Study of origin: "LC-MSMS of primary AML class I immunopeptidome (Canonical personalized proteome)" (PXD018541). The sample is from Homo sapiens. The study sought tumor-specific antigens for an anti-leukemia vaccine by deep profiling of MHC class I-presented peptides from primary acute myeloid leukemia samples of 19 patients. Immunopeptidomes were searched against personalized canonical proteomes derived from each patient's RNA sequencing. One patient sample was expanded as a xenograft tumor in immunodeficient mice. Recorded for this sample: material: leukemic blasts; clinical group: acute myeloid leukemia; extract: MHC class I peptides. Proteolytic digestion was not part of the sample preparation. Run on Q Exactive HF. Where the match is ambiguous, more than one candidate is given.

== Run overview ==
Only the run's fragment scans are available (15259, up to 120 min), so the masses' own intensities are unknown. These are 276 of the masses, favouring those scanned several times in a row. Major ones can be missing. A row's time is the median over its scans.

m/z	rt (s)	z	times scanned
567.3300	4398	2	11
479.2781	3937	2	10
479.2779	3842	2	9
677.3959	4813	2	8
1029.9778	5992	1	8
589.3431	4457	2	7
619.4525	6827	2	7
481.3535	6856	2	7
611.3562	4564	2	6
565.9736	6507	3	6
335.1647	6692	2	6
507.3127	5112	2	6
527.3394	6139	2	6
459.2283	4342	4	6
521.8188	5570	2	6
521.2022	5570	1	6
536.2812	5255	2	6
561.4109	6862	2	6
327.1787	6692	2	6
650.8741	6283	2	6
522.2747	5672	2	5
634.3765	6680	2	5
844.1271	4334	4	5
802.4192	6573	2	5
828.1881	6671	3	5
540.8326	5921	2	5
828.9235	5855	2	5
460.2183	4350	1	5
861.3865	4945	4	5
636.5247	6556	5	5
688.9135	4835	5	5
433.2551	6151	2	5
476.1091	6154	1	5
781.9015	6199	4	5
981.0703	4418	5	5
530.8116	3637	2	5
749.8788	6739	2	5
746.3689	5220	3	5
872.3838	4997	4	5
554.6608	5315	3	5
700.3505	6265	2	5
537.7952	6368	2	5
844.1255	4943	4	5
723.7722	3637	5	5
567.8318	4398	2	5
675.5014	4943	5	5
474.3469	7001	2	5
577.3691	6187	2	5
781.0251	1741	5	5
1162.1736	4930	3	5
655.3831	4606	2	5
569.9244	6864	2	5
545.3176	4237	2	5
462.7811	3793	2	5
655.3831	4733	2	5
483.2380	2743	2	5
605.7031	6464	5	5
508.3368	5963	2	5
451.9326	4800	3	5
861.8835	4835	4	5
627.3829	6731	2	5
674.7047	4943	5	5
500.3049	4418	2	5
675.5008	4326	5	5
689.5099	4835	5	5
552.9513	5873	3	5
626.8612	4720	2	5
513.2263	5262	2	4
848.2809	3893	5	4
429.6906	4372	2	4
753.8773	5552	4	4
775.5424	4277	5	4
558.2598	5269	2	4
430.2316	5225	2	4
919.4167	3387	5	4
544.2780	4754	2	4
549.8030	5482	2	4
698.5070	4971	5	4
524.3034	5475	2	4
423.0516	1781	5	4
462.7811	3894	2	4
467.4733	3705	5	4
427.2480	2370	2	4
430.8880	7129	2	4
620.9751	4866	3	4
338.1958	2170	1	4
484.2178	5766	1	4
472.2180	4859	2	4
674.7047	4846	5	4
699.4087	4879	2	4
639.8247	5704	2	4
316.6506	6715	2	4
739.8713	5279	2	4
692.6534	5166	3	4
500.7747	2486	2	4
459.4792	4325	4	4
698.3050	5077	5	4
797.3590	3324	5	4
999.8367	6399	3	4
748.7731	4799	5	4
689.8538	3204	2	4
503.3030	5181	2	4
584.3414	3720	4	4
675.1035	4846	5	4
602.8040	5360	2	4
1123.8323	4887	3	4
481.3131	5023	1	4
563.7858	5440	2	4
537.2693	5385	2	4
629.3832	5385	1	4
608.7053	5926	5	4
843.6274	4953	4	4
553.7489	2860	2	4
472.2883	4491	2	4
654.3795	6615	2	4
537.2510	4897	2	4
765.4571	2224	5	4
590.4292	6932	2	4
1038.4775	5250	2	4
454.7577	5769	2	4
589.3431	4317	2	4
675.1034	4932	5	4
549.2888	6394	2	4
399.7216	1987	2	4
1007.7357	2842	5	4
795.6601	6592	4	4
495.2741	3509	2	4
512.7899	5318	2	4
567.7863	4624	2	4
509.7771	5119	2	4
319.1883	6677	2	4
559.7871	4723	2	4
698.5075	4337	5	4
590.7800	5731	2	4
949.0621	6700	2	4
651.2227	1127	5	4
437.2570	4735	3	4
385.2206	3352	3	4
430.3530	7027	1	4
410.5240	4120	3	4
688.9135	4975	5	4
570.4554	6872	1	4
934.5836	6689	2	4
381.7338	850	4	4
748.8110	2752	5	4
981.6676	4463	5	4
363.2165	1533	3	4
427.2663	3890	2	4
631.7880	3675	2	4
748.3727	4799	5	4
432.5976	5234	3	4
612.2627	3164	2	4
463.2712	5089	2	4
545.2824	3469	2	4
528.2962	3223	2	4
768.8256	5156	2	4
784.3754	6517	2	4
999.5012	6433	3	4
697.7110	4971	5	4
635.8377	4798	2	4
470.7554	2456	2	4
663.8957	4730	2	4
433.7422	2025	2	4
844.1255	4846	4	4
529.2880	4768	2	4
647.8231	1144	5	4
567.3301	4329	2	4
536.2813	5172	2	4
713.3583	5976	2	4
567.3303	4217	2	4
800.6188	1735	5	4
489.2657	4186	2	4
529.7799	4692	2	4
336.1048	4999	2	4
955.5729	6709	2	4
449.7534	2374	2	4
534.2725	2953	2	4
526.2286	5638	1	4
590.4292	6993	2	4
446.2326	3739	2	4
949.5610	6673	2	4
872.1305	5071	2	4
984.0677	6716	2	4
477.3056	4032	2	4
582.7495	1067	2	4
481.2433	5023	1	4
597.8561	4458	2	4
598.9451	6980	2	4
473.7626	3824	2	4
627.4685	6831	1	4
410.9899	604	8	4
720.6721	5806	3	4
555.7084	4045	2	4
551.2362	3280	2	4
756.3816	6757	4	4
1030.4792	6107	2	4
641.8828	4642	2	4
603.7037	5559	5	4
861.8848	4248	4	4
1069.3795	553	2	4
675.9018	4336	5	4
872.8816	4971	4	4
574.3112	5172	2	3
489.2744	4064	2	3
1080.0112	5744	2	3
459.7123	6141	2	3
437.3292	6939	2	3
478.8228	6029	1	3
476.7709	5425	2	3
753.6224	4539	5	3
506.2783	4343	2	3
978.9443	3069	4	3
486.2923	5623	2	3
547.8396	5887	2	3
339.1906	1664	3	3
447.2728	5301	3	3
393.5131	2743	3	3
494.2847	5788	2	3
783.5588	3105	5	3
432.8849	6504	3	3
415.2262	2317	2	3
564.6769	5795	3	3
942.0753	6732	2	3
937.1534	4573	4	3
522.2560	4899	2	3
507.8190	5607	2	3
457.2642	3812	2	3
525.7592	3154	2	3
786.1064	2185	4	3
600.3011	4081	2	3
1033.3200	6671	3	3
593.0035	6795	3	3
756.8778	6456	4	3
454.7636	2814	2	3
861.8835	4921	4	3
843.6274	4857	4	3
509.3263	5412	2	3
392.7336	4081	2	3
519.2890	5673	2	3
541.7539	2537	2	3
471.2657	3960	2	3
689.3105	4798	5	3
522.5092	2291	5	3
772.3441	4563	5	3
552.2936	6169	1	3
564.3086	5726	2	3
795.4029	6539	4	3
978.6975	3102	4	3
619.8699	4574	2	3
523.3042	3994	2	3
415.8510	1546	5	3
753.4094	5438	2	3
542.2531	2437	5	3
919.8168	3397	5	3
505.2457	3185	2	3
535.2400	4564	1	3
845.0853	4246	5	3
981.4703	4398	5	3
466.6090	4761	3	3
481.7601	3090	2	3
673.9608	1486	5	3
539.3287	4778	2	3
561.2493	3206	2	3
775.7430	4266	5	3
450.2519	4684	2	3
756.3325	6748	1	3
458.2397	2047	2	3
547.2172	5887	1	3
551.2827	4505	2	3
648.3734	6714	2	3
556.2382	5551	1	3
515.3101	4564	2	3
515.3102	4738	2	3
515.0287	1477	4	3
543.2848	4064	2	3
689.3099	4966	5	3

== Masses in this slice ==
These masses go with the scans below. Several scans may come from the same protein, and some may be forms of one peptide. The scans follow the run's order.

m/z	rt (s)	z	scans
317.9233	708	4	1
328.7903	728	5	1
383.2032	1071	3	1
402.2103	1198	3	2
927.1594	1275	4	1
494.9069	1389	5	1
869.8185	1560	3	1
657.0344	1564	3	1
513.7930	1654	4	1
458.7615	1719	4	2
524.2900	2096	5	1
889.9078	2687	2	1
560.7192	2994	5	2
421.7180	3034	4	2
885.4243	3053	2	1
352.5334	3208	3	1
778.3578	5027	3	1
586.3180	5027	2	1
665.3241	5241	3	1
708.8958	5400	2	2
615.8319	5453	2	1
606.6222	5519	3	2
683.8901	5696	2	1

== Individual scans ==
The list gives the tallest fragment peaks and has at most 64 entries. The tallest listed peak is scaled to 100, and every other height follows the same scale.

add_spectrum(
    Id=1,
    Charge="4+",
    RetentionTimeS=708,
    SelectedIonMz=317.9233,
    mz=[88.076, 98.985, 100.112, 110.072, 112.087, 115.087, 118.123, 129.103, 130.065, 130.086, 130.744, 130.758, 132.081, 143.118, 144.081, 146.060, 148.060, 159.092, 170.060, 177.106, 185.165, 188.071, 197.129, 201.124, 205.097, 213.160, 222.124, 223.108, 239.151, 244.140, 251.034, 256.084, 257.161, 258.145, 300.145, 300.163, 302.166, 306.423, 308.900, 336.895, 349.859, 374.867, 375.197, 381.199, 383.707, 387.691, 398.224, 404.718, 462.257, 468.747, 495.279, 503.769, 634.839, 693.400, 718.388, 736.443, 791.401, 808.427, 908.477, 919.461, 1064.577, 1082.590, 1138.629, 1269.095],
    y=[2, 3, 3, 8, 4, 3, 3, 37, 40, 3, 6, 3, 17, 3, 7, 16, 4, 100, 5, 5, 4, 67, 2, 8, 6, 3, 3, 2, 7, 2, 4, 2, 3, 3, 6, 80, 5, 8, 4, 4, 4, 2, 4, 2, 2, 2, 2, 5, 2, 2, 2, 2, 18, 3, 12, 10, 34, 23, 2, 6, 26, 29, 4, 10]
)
First choice: RSHRRDQKW (secure)
Protein: Small ribosomal subunit protein uS12 (RPS23, P62266)
Peak labels: 205.097 -> y1, 244.140 -> b2, 381.199 -> b3, 693.400 -> b5, 808.427 -> b6, 404.718 -> b6²⁺, 468.747 -> b7²⁺, 1064.577 -> b8, 791.401 -> b6-NH3, 919.461 -> b7-NH3, 634.839 -> parent²⁺, 110.072 -> imm. H, 112.087 -> imm. R-NH3, 159.092 -> imm. W

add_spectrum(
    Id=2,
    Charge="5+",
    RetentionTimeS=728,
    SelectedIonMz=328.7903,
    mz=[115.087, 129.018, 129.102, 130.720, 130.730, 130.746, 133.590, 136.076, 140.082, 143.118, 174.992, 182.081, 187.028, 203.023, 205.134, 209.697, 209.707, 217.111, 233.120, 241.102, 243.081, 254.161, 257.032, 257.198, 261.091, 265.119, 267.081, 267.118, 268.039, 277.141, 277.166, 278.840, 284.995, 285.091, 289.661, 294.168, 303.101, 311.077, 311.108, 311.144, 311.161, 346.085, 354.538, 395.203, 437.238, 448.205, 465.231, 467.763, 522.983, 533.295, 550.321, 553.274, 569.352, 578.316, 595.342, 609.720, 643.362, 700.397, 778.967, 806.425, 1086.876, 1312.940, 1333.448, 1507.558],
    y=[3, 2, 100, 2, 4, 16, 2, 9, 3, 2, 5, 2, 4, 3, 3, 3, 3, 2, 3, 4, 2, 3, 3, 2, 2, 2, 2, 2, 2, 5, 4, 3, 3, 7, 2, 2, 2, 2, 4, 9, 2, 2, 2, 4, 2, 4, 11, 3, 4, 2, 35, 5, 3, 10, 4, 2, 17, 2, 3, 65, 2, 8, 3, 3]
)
First choice: HRNGIKKPRSQRY (secure)
Protein: Large ribosomal subunit protein eL29 (RPL29, P47914)
Peak labels: 182.081 -> y1, 553.274 -> y4, 277.141 -> y4²⁺, 806.425 -> y6, 467.763 -> y7²⁺, 294.168 -> b2, 465.231 -> b4, 233.120 -> b4²⁺, 578.316 -> b5, 289.661 -> b5²⁺, 278.840 -> b7³⁺, 395.203 -> y6-NH3²⁺, 448.205 -> b4-NH3, 643.362 -> b11-NH3²⁺, 437.238 -> a4, 550.321 -> a5, 136.076 -> imm. Y

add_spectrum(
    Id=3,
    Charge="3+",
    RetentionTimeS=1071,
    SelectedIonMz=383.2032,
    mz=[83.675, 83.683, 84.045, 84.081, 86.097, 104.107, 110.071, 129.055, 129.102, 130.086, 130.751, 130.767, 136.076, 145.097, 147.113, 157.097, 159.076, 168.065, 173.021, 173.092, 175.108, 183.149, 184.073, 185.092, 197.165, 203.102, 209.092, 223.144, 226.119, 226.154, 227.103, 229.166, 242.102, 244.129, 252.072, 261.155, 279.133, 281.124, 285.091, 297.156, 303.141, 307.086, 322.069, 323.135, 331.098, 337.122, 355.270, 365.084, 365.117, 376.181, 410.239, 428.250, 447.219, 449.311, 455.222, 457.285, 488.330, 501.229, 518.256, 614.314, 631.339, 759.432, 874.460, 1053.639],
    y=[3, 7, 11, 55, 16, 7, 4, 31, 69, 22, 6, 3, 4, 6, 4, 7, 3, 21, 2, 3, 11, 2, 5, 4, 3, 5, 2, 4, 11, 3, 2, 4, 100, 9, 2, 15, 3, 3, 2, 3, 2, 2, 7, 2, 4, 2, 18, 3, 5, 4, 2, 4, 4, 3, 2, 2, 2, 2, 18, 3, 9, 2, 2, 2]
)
First choice: TTADKIAADNK (secure)
Protein: Immunoglobulin G-binding protein A (spa, P38507, Staphylococcus aureus), a common contaminant
Peak labels: 147.113 -> y1, 261.155 -> y2, 376.181 -> y3, 447.219 -> y4, 518.256 -> y5, 631.339 -> y6, 759.432 -> y7, 874.460 -> y8, 203.102 -> b2, 129.102 -> y1-H2O, 130.086 -> y1-NH3, 244.129 -> y2-NH3, 501.229 -> y5-NH3, 614.314 -> y6-NH3, 185.092 -> b2-H2O, 175.108 -> a2, 428.250 -> ADKI internal, 84.081 -> imm. K-NH3, 86.097 -> imm. L/I

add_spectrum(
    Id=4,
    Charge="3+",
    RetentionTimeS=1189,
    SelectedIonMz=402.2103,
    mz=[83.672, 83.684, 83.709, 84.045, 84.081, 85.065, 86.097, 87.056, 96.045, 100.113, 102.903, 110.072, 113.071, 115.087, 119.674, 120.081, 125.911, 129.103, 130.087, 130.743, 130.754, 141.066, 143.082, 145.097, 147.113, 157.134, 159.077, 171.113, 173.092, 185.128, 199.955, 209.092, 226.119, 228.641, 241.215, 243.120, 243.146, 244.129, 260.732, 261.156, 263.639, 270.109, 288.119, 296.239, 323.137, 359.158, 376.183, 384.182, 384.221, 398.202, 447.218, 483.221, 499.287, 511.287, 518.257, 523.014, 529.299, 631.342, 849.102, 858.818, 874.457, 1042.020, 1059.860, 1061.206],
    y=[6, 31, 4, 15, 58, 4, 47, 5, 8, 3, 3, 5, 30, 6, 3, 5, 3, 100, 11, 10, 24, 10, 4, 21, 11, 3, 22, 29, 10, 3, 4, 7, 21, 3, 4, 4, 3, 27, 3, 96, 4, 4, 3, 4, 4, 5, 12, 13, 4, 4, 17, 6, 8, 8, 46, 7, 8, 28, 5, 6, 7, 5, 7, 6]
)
Against scan 3, this peptide measures about 57.02 Da heavier. Shared peaks include scan 3's y1, y2, y3, y4, y5, y6 and y8.
First choice: GTTADKIAADNK (secure)
Protein: Immunoglobulin G-binding protein A (spa, P38507, Staphylococcus aureus), a common contaminant
Peak labels: 147.113 -> y1, 261.156 -> y2, 376.183 -> y3, 447.218 -> y4, 518.257 -> y5, 631.342 -> y6, 874.457 -> y8, 159.077 -> b2, 129.103 -> y1-H2O, 130.087 -> y1-NH3, 243.146 -> y2-H2O, 244.129 -> y2-NH3, 359.158 -> y3-NH3, 141.066 -> b2-H2O, 270.109 -> TAD-H2O internal, 288.119 -> TAD internal, 84.081 -> imm. K-NH3, 86.097 -> imm. L/I, 87.056 -> imm. N

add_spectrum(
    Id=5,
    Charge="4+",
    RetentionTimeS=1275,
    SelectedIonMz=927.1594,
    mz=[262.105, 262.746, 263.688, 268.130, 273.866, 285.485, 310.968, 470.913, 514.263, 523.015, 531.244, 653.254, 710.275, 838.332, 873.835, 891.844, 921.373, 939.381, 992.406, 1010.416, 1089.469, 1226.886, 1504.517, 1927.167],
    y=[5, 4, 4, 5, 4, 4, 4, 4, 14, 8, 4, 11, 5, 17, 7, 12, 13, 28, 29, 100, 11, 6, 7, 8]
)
First choice: unassigned

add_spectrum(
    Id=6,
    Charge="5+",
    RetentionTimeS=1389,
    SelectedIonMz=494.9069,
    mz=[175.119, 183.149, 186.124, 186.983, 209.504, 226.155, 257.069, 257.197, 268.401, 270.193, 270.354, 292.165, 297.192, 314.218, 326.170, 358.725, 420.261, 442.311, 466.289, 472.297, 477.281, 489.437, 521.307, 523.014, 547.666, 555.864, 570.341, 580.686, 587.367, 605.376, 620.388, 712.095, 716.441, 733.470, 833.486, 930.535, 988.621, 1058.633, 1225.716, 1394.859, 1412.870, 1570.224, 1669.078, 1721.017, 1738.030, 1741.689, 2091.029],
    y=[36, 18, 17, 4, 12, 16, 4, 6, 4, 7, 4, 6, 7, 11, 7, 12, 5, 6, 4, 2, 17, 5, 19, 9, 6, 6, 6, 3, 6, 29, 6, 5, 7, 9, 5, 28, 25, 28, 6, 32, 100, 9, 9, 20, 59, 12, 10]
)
First choice: KGKKYKPLDLRPKKTRAMRR (probable)
Protein: Large ribosomal subunit protein uL29 (RPL35, P42766)
Peak labels: 175.119 -> y1, 1412.870 -> y11, 547.666 -> y13³⁺, 1738.030 -> y14, 186.124 -> b2, 314.218 -> b3, 442.311 -> b4, 605.376 -> b5, 733.470 -> b6, 1058.633 -> b9, 1394.859 -> y11-H2O, 1721.017 -> y14-NH3, 297.192 -> b3-NH3, 587.367 -> b5-H2O, 716.441 -> b6-NH3, 358.725 -> b6-NH3²⁺, 521.307 -> b9-NH3²⁺, 226.155 -> KP internal, 257.197 -> KK internal, 270.193 -> LR internal, 292.165 -> KY internal, 326.170 -> PLD internal, 420.261 -> KKY internal, 477.281 -> GKKY internal

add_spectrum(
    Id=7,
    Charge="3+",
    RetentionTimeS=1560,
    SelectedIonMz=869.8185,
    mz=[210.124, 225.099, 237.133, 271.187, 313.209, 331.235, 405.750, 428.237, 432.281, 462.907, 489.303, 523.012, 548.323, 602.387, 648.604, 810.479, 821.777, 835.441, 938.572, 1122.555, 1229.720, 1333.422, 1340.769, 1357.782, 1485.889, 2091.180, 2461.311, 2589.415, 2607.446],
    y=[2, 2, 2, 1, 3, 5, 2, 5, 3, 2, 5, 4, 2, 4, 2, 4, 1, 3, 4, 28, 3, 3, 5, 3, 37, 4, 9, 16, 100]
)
First choice: RRDQKWHDKQYKKAHLGTALK (secure)
Protein: Small ribosomal subunit protein uS12 (RPS23, P62266)
Peak labels: 331.235 -> y3, 432.281 -> y4, 489.303 -> y5, 602.387 -> y6, 810.479 -> y8, 405.750 -> y8²⁺, 938.572 -> y9, 1229.720 -> y11, 1357.782 -> y12, 1485.889 -> y13, 313.209 -> b2, 428.237 -> b3, 1122.555 -> b8, 835.441 -> b12²⁺, 2461.311 -> b20, 1340.769 -> y12-NH3, 2607.446 -> parent

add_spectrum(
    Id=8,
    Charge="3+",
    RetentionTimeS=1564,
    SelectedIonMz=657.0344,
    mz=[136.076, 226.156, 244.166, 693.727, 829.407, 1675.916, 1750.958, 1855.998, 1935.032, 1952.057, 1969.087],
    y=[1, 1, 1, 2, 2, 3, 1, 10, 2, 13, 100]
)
First choice: HRNGIKKPRSQRYESL (uncertain)
Protein: Large ribosomal subunit protein eL29 (RPL29, P47914), if the peptide is right
Peak labels: 1675.916 -> y14, 1750.958 -> b14, 1969.087 -> parent, 136.076 -> imm. Y

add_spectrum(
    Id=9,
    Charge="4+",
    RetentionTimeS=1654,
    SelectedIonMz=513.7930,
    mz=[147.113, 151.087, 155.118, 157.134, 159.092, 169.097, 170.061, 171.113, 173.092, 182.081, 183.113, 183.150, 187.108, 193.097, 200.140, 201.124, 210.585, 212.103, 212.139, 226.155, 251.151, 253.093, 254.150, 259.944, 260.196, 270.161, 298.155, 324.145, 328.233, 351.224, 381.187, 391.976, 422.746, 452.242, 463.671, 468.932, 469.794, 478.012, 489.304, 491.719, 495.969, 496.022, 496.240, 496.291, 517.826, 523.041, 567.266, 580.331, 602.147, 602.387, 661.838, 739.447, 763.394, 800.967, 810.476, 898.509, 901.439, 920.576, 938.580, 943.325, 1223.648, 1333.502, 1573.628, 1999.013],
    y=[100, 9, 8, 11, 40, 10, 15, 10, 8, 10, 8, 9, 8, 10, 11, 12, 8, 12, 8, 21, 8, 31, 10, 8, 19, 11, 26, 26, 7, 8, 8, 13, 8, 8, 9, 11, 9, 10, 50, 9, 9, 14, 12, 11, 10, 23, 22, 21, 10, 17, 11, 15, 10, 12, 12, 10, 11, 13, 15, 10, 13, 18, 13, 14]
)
Relative to scan 7, this peptide measures about 555.29 Da lighter. The peaks in common include that scan's y5, y6 and y9. Shifted by that mass: scan 7's b8 to 567.266 (b4 here).
First choice: KWHDKQYKKAHLGTALK (secure)
Protein: Small ribosomal subunit protein uS12 (RPS23, P62266)
Peak labels: 147.113 -> y1, 260.196 -> y2, 489.304 -> y5, 602.387 -> y6, 739.447 -> y7, 938.580 -> y9, 469.794 -> y9²⁺, 495.969 -> y13³⁺, 800.967 -> y14²⁺, 452.242 -> b3, 567.266 -> b4, 920.576 -> y9-H2O, 298.155 -> b2-NH3, 328.233 -> KKA internal, 381.187 -> HDK internal, 159.092 -> imm. W

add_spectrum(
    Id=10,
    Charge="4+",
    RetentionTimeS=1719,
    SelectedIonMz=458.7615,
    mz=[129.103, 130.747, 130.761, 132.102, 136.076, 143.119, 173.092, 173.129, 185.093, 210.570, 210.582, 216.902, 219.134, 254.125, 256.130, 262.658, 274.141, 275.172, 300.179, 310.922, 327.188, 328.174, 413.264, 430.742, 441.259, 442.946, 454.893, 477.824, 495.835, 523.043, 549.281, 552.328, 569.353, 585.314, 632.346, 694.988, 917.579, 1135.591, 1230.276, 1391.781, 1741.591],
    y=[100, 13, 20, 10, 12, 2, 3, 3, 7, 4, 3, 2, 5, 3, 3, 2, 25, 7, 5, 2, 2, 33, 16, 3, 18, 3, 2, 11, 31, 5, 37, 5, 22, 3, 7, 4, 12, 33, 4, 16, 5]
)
First choice: RNGIKKPRSQRYESL (probable)
Protein: Large ribosomal subunit protein eL29 (RPL29, P47914)
Peak labels: 132.102 -> y1, 219.134 -> y2, 1135.591 -> y9, 632.346 -> y10²⁺, 1391.781 -> y11, 328.174 -> b3, 441.259 -> b4, 569.353 -> b5, 254.125 -> b2-NH3, 552.328 -> b5-NH3, 300.179 -> a3, 413.264 -> a4, 136.076 -> imm. Y

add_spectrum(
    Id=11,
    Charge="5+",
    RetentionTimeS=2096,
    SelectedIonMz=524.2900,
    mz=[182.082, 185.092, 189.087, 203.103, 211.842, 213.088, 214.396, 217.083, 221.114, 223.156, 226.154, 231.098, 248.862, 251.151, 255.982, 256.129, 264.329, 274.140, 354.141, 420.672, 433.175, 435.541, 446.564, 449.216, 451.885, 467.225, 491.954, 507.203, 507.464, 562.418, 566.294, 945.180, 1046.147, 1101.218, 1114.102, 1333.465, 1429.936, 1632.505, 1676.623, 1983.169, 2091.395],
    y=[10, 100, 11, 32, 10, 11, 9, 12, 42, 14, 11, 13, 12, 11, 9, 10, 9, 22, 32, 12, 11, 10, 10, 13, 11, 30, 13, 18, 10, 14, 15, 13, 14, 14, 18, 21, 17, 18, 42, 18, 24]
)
First choice: TDHLVKTHTRVSVQRTQAPAVATT (probable)
Protein: Small ribosomal subunit protein uS5 (RPS2, P15880)
Peak labels: 221.114 -> y2, 217.083 -> b2, 354.141 -> b3, 467.225 -> b4, 566.294 -> b5, 1114.102 -> b20²⁺, 203.103 -> y2-H2O, 274.140 -> y3-H2O, 449.216 -> b4-H2O, 189.087 -> a2

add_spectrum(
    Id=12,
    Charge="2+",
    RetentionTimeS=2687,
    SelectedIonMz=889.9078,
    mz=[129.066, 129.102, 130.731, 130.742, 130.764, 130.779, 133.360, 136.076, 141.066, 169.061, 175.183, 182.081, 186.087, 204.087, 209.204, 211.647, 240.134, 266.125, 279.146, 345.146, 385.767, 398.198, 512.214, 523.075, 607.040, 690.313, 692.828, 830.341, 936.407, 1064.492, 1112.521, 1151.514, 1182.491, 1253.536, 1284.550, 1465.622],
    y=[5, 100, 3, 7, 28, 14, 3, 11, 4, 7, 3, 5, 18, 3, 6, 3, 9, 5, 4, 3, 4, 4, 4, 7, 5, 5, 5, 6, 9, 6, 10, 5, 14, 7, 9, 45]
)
First choice: GQKPWSQHYHQGYY (secure)
Protein: Heterogeneous nuclear ribonucleoprotein U (HNRNPU, Q00839)
Peak labels: 182.081 -> y1, 345.146 -> y2, 830.341 -> y6, 1182.491 -> y9, 1465.622 -> y11, 186.087 -> b2, 1112.521 -> b9, 512.214 -> y4-H2O, 169.061 -> b2-NH3, 398.198 -> b7-NH3²⁺, 136.076 -> imm. Y

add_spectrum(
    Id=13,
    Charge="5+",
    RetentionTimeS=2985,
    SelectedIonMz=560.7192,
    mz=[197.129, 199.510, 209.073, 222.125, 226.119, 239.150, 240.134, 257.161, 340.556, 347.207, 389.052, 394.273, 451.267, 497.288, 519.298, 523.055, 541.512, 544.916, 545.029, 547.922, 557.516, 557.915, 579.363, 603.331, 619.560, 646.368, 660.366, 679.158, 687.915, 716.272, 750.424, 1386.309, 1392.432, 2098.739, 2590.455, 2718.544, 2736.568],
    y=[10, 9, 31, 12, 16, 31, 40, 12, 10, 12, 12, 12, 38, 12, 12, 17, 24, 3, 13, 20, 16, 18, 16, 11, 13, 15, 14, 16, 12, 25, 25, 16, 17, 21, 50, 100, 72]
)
First choice: KQKQNRPIPQWIRM[Oxidation]KTGNKIRY (uncertain)
Protein: Large ribosomal subunit protein eL39 (RPL39, P62891) (or a close relative), if the peptide is right
Peak labels: 451.267 -> y3, 579.363 -> y4, 347.207 -> y5²⁺, 750.424 -> y6, 257.161 -> b2, 239.150 -> b2-H2O, 240.134 -> b2-NH3, 547.922 -> parent-CH4SO⁵⁺

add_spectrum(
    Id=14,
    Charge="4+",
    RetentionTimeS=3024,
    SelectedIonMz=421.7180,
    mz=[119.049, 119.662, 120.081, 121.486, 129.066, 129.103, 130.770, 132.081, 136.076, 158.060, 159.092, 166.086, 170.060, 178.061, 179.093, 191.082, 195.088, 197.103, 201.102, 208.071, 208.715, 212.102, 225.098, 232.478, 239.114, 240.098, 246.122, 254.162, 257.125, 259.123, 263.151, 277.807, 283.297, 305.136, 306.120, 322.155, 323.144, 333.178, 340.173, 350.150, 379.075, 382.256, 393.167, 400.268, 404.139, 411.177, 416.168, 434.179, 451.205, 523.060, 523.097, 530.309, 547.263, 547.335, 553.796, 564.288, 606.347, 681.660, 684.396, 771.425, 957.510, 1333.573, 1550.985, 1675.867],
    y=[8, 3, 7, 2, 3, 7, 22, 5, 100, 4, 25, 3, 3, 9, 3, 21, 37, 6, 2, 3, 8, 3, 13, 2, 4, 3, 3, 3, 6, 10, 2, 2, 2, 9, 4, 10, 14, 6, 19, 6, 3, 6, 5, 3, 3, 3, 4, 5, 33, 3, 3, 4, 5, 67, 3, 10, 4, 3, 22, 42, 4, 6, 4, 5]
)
First choice: GHQQLYWSHPRKF (secure)
Protein: Small ribosomal subunit protein uS14 (RPS29, P62273)
Peak labels: 166.086 -> y1, 547.335 -> y4, 684.396 -> y5, 771.425 -> y6, 957.510 -> y7, 195.088 -> b2, 323.144 -> b3, 451.205 -> b4, 564.288 -> b5, 530.309 -> y4-NH3, 305.136 -> b3-H2O, 306.120 -> b3-NH3, 434.179 -> b4-NH3, 547.263 -> b5-NH3, 197.103 -> SH-CO internal, 225.098 -> SH internal, 254.162 -> PR internal, 257.125 -> QQ internal, 322.155 -> YW-CO internal, 350.150 -> YW internal, 382.256 -> PRK internal, 393.167 -> WSH-H2O internal, 411.177 -> WSH internal, 120.081 -> imm. F, 136.076 -> imm. Y, 159.092 -> imm. W

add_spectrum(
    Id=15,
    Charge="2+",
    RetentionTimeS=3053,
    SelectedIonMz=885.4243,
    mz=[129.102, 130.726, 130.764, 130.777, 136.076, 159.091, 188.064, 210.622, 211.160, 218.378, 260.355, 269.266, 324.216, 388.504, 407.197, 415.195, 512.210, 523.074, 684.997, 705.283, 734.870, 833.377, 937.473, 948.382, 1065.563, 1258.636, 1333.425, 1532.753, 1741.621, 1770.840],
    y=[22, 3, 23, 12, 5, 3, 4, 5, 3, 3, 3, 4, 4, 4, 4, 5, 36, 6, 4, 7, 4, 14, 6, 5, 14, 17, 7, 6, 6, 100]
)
First choice: [Gln->pyro-Glu]-QERDPSKIKWGDAGAE (uncertain)
Protein: Glyceraldehyde-3-phosphate dehydrogenase (GAPDH, P04406), if the peptide is right
Peak labels: 705.283 -> y7, 833.377 -> y8, 1258.636 -> y12, 512.210 -> b4, 937.473 -> b8, 1065.563 -> b9, 159.091 -> imm. W

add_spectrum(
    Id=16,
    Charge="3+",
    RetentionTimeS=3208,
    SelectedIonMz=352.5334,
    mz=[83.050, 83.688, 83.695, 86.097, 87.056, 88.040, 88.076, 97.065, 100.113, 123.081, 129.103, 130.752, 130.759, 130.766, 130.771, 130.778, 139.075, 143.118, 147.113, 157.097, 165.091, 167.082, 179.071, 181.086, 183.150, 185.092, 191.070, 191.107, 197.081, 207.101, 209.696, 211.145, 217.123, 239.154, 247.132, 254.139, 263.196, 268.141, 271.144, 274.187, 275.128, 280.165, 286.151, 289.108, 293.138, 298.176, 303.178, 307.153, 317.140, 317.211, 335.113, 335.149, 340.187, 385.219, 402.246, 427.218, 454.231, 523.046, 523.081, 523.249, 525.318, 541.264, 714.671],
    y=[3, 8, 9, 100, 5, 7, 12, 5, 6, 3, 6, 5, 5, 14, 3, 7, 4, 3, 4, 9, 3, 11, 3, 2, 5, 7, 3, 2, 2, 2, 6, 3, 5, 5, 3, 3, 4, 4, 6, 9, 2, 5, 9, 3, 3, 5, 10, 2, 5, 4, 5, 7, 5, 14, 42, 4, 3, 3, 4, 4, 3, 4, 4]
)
First choice: SPIENIQRV (secure)
Protein: Catenin beta-1 (CTNNB1, P35222)
Peak labels: 274.187 -> y2, 402.246 -> y3, 185.092 -> b2, 298.176 -> b3, 427.218 -> b4, 541.264 -> b5, 385.219 -> y3-NH3, 167.082 -> b2-H2O, 280.165 -> b3-H2O, 523.249 -> b5-H2O, 157.097 -> a2, 183.150 -> PI-CO internal, 211.145 -> PI internal, 340.187 -> PIE internal, 454.231 -> PIEN internal, 86.097 -> imm. L/I, 87.056 -> imm. N

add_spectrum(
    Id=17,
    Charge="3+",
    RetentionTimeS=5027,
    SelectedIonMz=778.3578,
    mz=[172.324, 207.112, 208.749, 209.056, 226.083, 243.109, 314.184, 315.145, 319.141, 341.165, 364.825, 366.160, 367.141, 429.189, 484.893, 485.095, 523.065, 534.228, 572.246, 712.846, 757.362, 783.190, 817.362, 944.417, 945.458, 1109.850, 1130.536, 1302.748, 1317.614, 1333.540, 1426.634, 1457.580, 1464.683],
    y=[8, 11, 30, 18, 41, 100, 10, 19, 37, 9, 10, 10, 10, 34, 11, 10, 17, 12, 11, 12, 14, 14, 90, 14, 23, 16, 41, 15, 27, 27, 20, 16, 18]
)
First choice: NQWQQGQFWGQKPWSQHY (probable)
Protein: Heterogeneous nuclear ribonucleoprotein U (HNRNPU, Q00839)
Peak labels: 319.141 -> y2, 534.228 -> y4, 817.362 -> y6, 945.458 -> y7, 1130.536 -> y9, 243.109 -> b2, 429.189 -> b3, 226.083 -> b2-NH3, 314.184 -> GQK internal, 315.145 -> QW internal

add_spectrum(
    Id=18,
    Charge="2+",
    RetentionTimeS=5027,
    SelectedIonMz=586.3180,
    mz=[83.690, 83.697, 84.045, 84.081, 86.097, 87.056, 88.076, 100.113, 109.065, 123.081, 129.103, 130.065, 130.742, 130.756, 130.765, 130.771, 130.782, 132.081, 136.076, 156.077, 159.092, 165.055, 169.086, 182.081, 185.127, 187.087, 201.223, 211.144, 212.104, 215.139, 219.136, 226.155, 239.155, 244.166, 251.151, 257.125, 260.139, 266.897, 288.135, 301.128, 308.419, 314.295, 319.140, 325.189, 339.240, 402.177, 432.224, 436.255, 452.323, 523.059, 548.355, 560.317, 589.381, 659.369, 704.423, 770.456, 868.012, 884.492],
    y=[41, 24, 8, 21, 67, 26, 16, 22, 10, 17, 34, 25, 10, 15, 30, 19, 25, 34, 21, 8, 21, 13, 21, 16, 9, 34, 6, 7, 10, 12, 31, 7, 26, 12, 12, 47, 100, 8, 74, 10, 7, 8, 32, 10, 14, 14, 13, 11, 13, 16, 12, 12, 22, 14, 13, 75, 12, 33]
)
First choice: TWNPLKLHY (secure)
Protein: Golgi phosphoprotein 3 (GOLPH3, Q9H4A6)
Peak labels: 182.081 -> y1, 319.140 -> y2, 432.224 -> y3, 560.317 -> y4, 770.456 -> y6, 884.492 -> y7, 288.135 -> b2, 402.177 -> b3, 301.128 -> y2-H2O, 260.139 -> a2, 325.189 -> NPL internal, 339.240 -> PLK internal, 452.323 -> PLKL internal, 589.381 -> PLKLH internal, 84.081 -> imm. K-NH3, 86.097 -> imm. L/I, 87.056 -> imm. N, 136.076 -> imm. Y, 159.092 -> imm. W

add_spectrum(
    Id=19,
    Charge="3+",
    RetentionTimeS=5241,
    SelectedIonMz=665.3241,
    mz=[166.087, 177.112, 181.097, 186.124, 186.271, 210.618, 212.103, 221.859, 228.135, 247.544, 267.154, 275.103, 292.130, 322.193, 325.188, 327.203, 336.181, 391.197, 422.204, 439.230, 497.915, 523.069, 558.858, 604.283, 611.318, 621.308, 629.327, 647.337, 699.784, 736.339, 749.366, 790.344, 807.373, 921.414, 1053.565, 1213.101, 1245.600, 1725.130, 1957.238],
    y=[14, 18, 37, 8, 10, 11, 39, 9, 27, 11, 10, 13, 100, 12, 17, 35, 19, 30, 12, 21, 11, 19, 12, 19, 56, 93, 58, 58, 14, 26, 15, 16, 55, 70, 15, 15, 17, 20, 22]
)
First choice: YQVLNMPNLNADQRNGF (secure)
Protein: Immunoglobulin G-binding protein A (spa, P38507, Staphylococcus aureus), a common contaminant
Peak labels: 166.087 -> y1, 621.308 -> y5, 736.339 -> y6, 807.373 -> y7, 921.414 -> y8, 1245.600 -> y11, 292.130 -> b2, 391.197 -> b3, 749.366 -> b6, 604.283 -> y5-NH3, 790.344 -> y7-NH3, 275.103 -> b2-NH3, 212.103 -> PN internal, 228.135 -> QV internal, 325.188 -> PNL internal, 327.203 -> VLN internal, 439.230 -> PNLN internal

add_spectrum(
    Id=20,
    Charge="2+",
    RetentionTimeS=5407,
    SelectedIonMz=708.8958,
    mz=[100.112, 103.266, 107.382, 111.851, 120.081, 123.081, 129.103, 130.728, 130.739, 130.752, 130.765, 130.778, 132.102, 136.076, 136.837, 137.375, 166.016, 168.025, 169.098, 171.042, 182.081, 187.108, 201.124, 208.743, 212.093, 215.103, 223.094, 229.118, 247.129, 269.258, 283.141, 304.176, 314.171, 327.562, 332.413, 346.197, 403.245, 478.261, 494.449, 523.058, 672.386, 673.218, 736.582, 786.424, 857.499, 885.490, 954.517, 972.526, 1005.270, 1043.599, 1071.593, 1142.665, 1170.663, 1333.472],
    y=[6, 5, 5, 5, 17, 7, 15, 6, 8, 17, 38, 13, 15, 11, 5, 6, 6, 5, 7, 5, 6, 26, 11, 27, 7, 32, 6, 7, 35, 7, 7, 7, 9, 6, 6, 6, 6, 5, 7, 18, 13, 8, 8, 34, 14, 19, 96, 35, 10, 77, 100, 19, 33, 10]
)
First choice: FRVPTANVSVVDL (secure)
Protein: Glyceraldehyde-3-phosphate dehydrogenase (GAPDH, P04406)
Peak labels: 132.102 -> y1, 247.129 -> y2, 346.197 -> y3, 304.176 -> b2, 403.245 -> b3, 672.386 -> b6, 786.424 -> b7, 885.490 -> b8, 972.526 -> b9, 1071.593 -> b10, 1170.663 -> b11, 229.118 -> y2-H2O, 954.517 -> b9-H2O, 857.499 -> a8, 1043.599 -> a10, 1142.665 -> a11, 169.098 -> VS-H2O internal, 187.108 -> VS internal, 215.103 -> VD internal, 314.171 -> VVD internal, 120.081 -> imm. F

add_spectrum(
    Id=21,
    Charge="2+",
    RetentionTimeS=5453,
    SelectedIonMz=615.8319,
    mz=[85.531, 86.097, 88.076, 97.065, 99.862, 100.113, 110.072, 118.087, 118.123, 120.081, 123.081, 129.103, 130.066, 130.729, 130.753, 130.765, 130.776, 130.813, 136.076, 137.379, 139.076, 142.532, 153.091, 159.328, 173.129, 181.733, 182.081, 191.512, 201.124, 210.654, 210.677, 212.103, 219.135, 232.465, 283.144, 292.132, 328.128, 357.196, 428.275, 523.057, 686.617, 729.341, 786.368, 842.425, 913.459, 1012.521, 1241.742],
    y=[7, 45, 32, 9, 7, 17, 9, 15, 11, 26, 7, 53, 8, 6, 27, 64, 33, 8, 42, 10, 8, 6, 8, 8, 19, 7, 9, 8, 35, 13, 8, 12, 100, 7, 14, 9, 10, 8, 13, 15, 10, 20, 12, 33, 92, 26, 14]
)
First choice: KPMEGWIAVTV (secure)
Protein: Mediator of RNA polymerase II transcription subunit 16 (MED16, Q9Y2X0)
Peak labels: 118.087 -> y1, 219.135 -> y2, 357.196 -> b3, 729.341 -> b6, 842.425 -> b7, 913.459 -> b8, 201.124 -> y2-H2O, 86.097 -> imm. L/I

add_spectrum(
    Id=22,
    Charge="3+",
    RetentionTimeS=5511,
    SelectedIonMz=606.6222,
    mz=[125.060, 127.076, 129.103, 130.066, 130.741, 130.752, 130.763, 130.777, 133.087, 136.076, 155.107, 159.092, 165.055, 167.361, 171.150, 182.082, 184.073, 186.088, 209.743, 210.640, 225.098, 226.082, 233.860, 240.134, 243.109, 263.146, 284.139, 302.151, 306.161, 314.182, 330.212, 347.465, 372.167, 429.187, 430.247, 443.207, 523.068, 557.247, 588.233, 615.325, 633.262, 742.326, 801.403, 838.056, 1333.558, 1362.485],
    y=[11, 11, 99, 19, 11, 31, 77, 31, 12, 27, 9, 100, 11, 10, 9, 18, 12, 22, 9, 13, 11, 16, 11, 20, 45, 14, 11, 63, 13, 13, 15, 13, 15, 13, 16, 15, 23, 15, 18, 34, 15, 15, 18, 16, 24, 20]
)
Against scan 17, the neutral mass is about 515.21 Da lighter. Recurring here: scan 17's b2 and b3. Shifted by that mass: that scan's y6 to 302.151 (y2 here), y7 to 430.247 (y3 here), y9 to 615.325 (y5 here).
First choice: NQWQQGQFWGQKPW (secure)
Protein: Heterogeneous nuclear ribonucleoprotein U (HNRNPU, Q00839)
Peak labels: 302.151 -> y2, 430.247 -> y3, 615.325 -> y5, 801.403 -> y6, 243.109 -> b2, 429.187 -> b3, 557.247 -> b4, 742.326 -> b6, 284.139 -> y2-H2O, 225.098 -> b2-H2O, 226.082 -> b2-NH3, 314.182 -> GQK internal, 372.167 -> WGQ internal, 443.207 -> QWQ internal, 159.092 -> imm. W

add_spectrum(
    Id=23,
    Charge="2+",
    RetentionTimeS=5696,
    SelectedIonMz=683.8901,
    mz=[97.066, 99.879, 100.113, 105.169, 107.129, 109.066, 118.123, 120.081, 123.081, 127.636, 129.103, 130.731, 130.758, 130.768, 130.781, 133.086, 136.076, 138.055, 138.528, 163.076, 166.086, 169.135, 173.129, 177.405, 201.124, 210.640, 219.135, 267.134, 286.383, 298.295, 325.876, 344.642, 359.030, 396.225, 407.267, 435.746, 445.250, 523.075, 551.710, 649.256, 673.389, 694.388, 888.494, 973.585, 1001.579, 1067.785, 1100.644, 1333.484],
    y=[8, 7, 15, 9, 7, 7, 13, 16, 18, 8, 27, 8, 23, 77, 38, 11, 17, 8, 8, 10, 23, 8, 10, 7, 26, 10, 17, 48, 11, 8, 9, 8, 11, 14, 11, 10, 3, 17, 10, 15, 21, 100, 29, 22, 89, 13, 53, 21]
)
First choice: TPREPLPPIVTF (secure)
Protein: Neurogenic locus notch homolog protein 2 (NOTCH2, Q04721)
Peak labels: 166.086 -> y1, 267.134 -> y2, 673.389 -> y6, 694.388 -> b6, 396.225 -> b7²⁺, 888.494 -> b8, 1001.579 -> b9, 1100.644 -> b10, 435.746 -> b8-H2O²⁺, 973.585 -> a9, 173.129 -> VT-CO internal, 201.124 -> VT internal, 407.267 -> PPIV internal, 120.081 -> imm. F

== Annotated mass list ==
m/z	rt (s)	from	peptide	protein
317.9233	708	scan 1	RSHRRDQKW	RPS23
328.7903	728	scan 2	HRNGIKKPRSQRY	RPL29
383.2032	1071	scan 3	TTADKIAADNK	spa of Staphylococcus aureus, a contaminant
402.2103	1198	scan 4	GTTADKIAADNK	spa of Staphylococcus aureus, a contaminant
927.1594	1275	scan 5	unlabelled	-
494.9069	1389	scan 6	KGKKYKPLDLRPKKTRAMRR	RPL35
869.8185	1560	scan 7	RRDQKWHDKQYKKAHLGTALK	RPS23
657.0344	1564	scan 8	HRNGIKKPRSQRYESL (uncertain)	RPL29, if the peptide is right
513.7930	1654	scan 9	KWHDKQYKKAHLGTALK	RPS23
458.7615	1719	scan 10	RNGIKKPRSQRYESL	RPL29
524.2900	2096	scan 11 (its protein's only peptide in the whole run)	TDHLVKTHTRVSVQRTQAPAVATT	RPS2 (rests on one peptide)
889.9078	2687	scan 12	GQKPWSQHYHQGYY	HNRNPU
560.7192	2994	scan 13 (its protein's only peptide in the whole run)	KQKQNRPIPQWIRM[Oxidation]KTGNKIRY (uncertain)	RPL39 (or a close relative), if the peptide is right (rests on one peptide)
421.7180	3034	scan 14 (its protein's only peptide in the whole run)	GHQQLYWSHPRKF	RPS29 (rests on one peptide)
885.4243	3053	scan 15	[Gln->pyro-Glu]-QERDPSKIKWGDAGAE (uncertain)	GAPDH, if the peptide is right
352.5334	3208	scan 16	SPIENIQRV	CTNNB1
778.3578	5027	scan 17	NQWQQGQFWGQKPWSQHY	HNRNPU
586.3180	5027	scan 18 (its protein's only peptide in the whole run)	TWNPLKLHY	GOLPH3 (rests on one peptide)
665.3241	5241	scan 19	YQVLNMPNLNADQRNGF	spa of Staphylococcus aureus, a contaminant
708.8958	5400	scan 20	FRVPTANVSVVDL	GAPDH
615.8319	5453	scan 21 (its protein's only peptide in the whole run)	KPMEGWIAVTV	MED16 (rests on one peptide)
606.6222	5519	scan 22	NQWQQGQFWGQKPW	HNRNPU
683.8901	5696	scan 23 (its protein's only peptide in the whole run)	TPREPLPPIVTF	NOTCH2 (rests on one peptide)

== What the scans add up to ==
- Scans 1, 7 and 9: 3 peptides of Small ribosomal subunit protein uS12 (RPS23, P62266). These scans cover residues 14-37 of its 143 residues.
- Scans 2 and 10: 2 peptides of Large ribosomal subunit protein eL29 (RPL29, P47914). These scans cover residues 17-32 of its 159 residues. Scan 8 may belong here too.
- Scans 3, 4 and 19: 3 peptides of Immunoglobulin G-binding protein A (spa, P38507, Staphylococcus aureus), a common contaminant. These scans cover residues 48-64 and 431-442 of its 508 residues.
- Scans 12, 17 and 22: 3 peptides of Heterogeneous nuclear ribonucleoprotein U (HNRNPU, Q00839). These scans cover residues 803-825 of its 825 residues.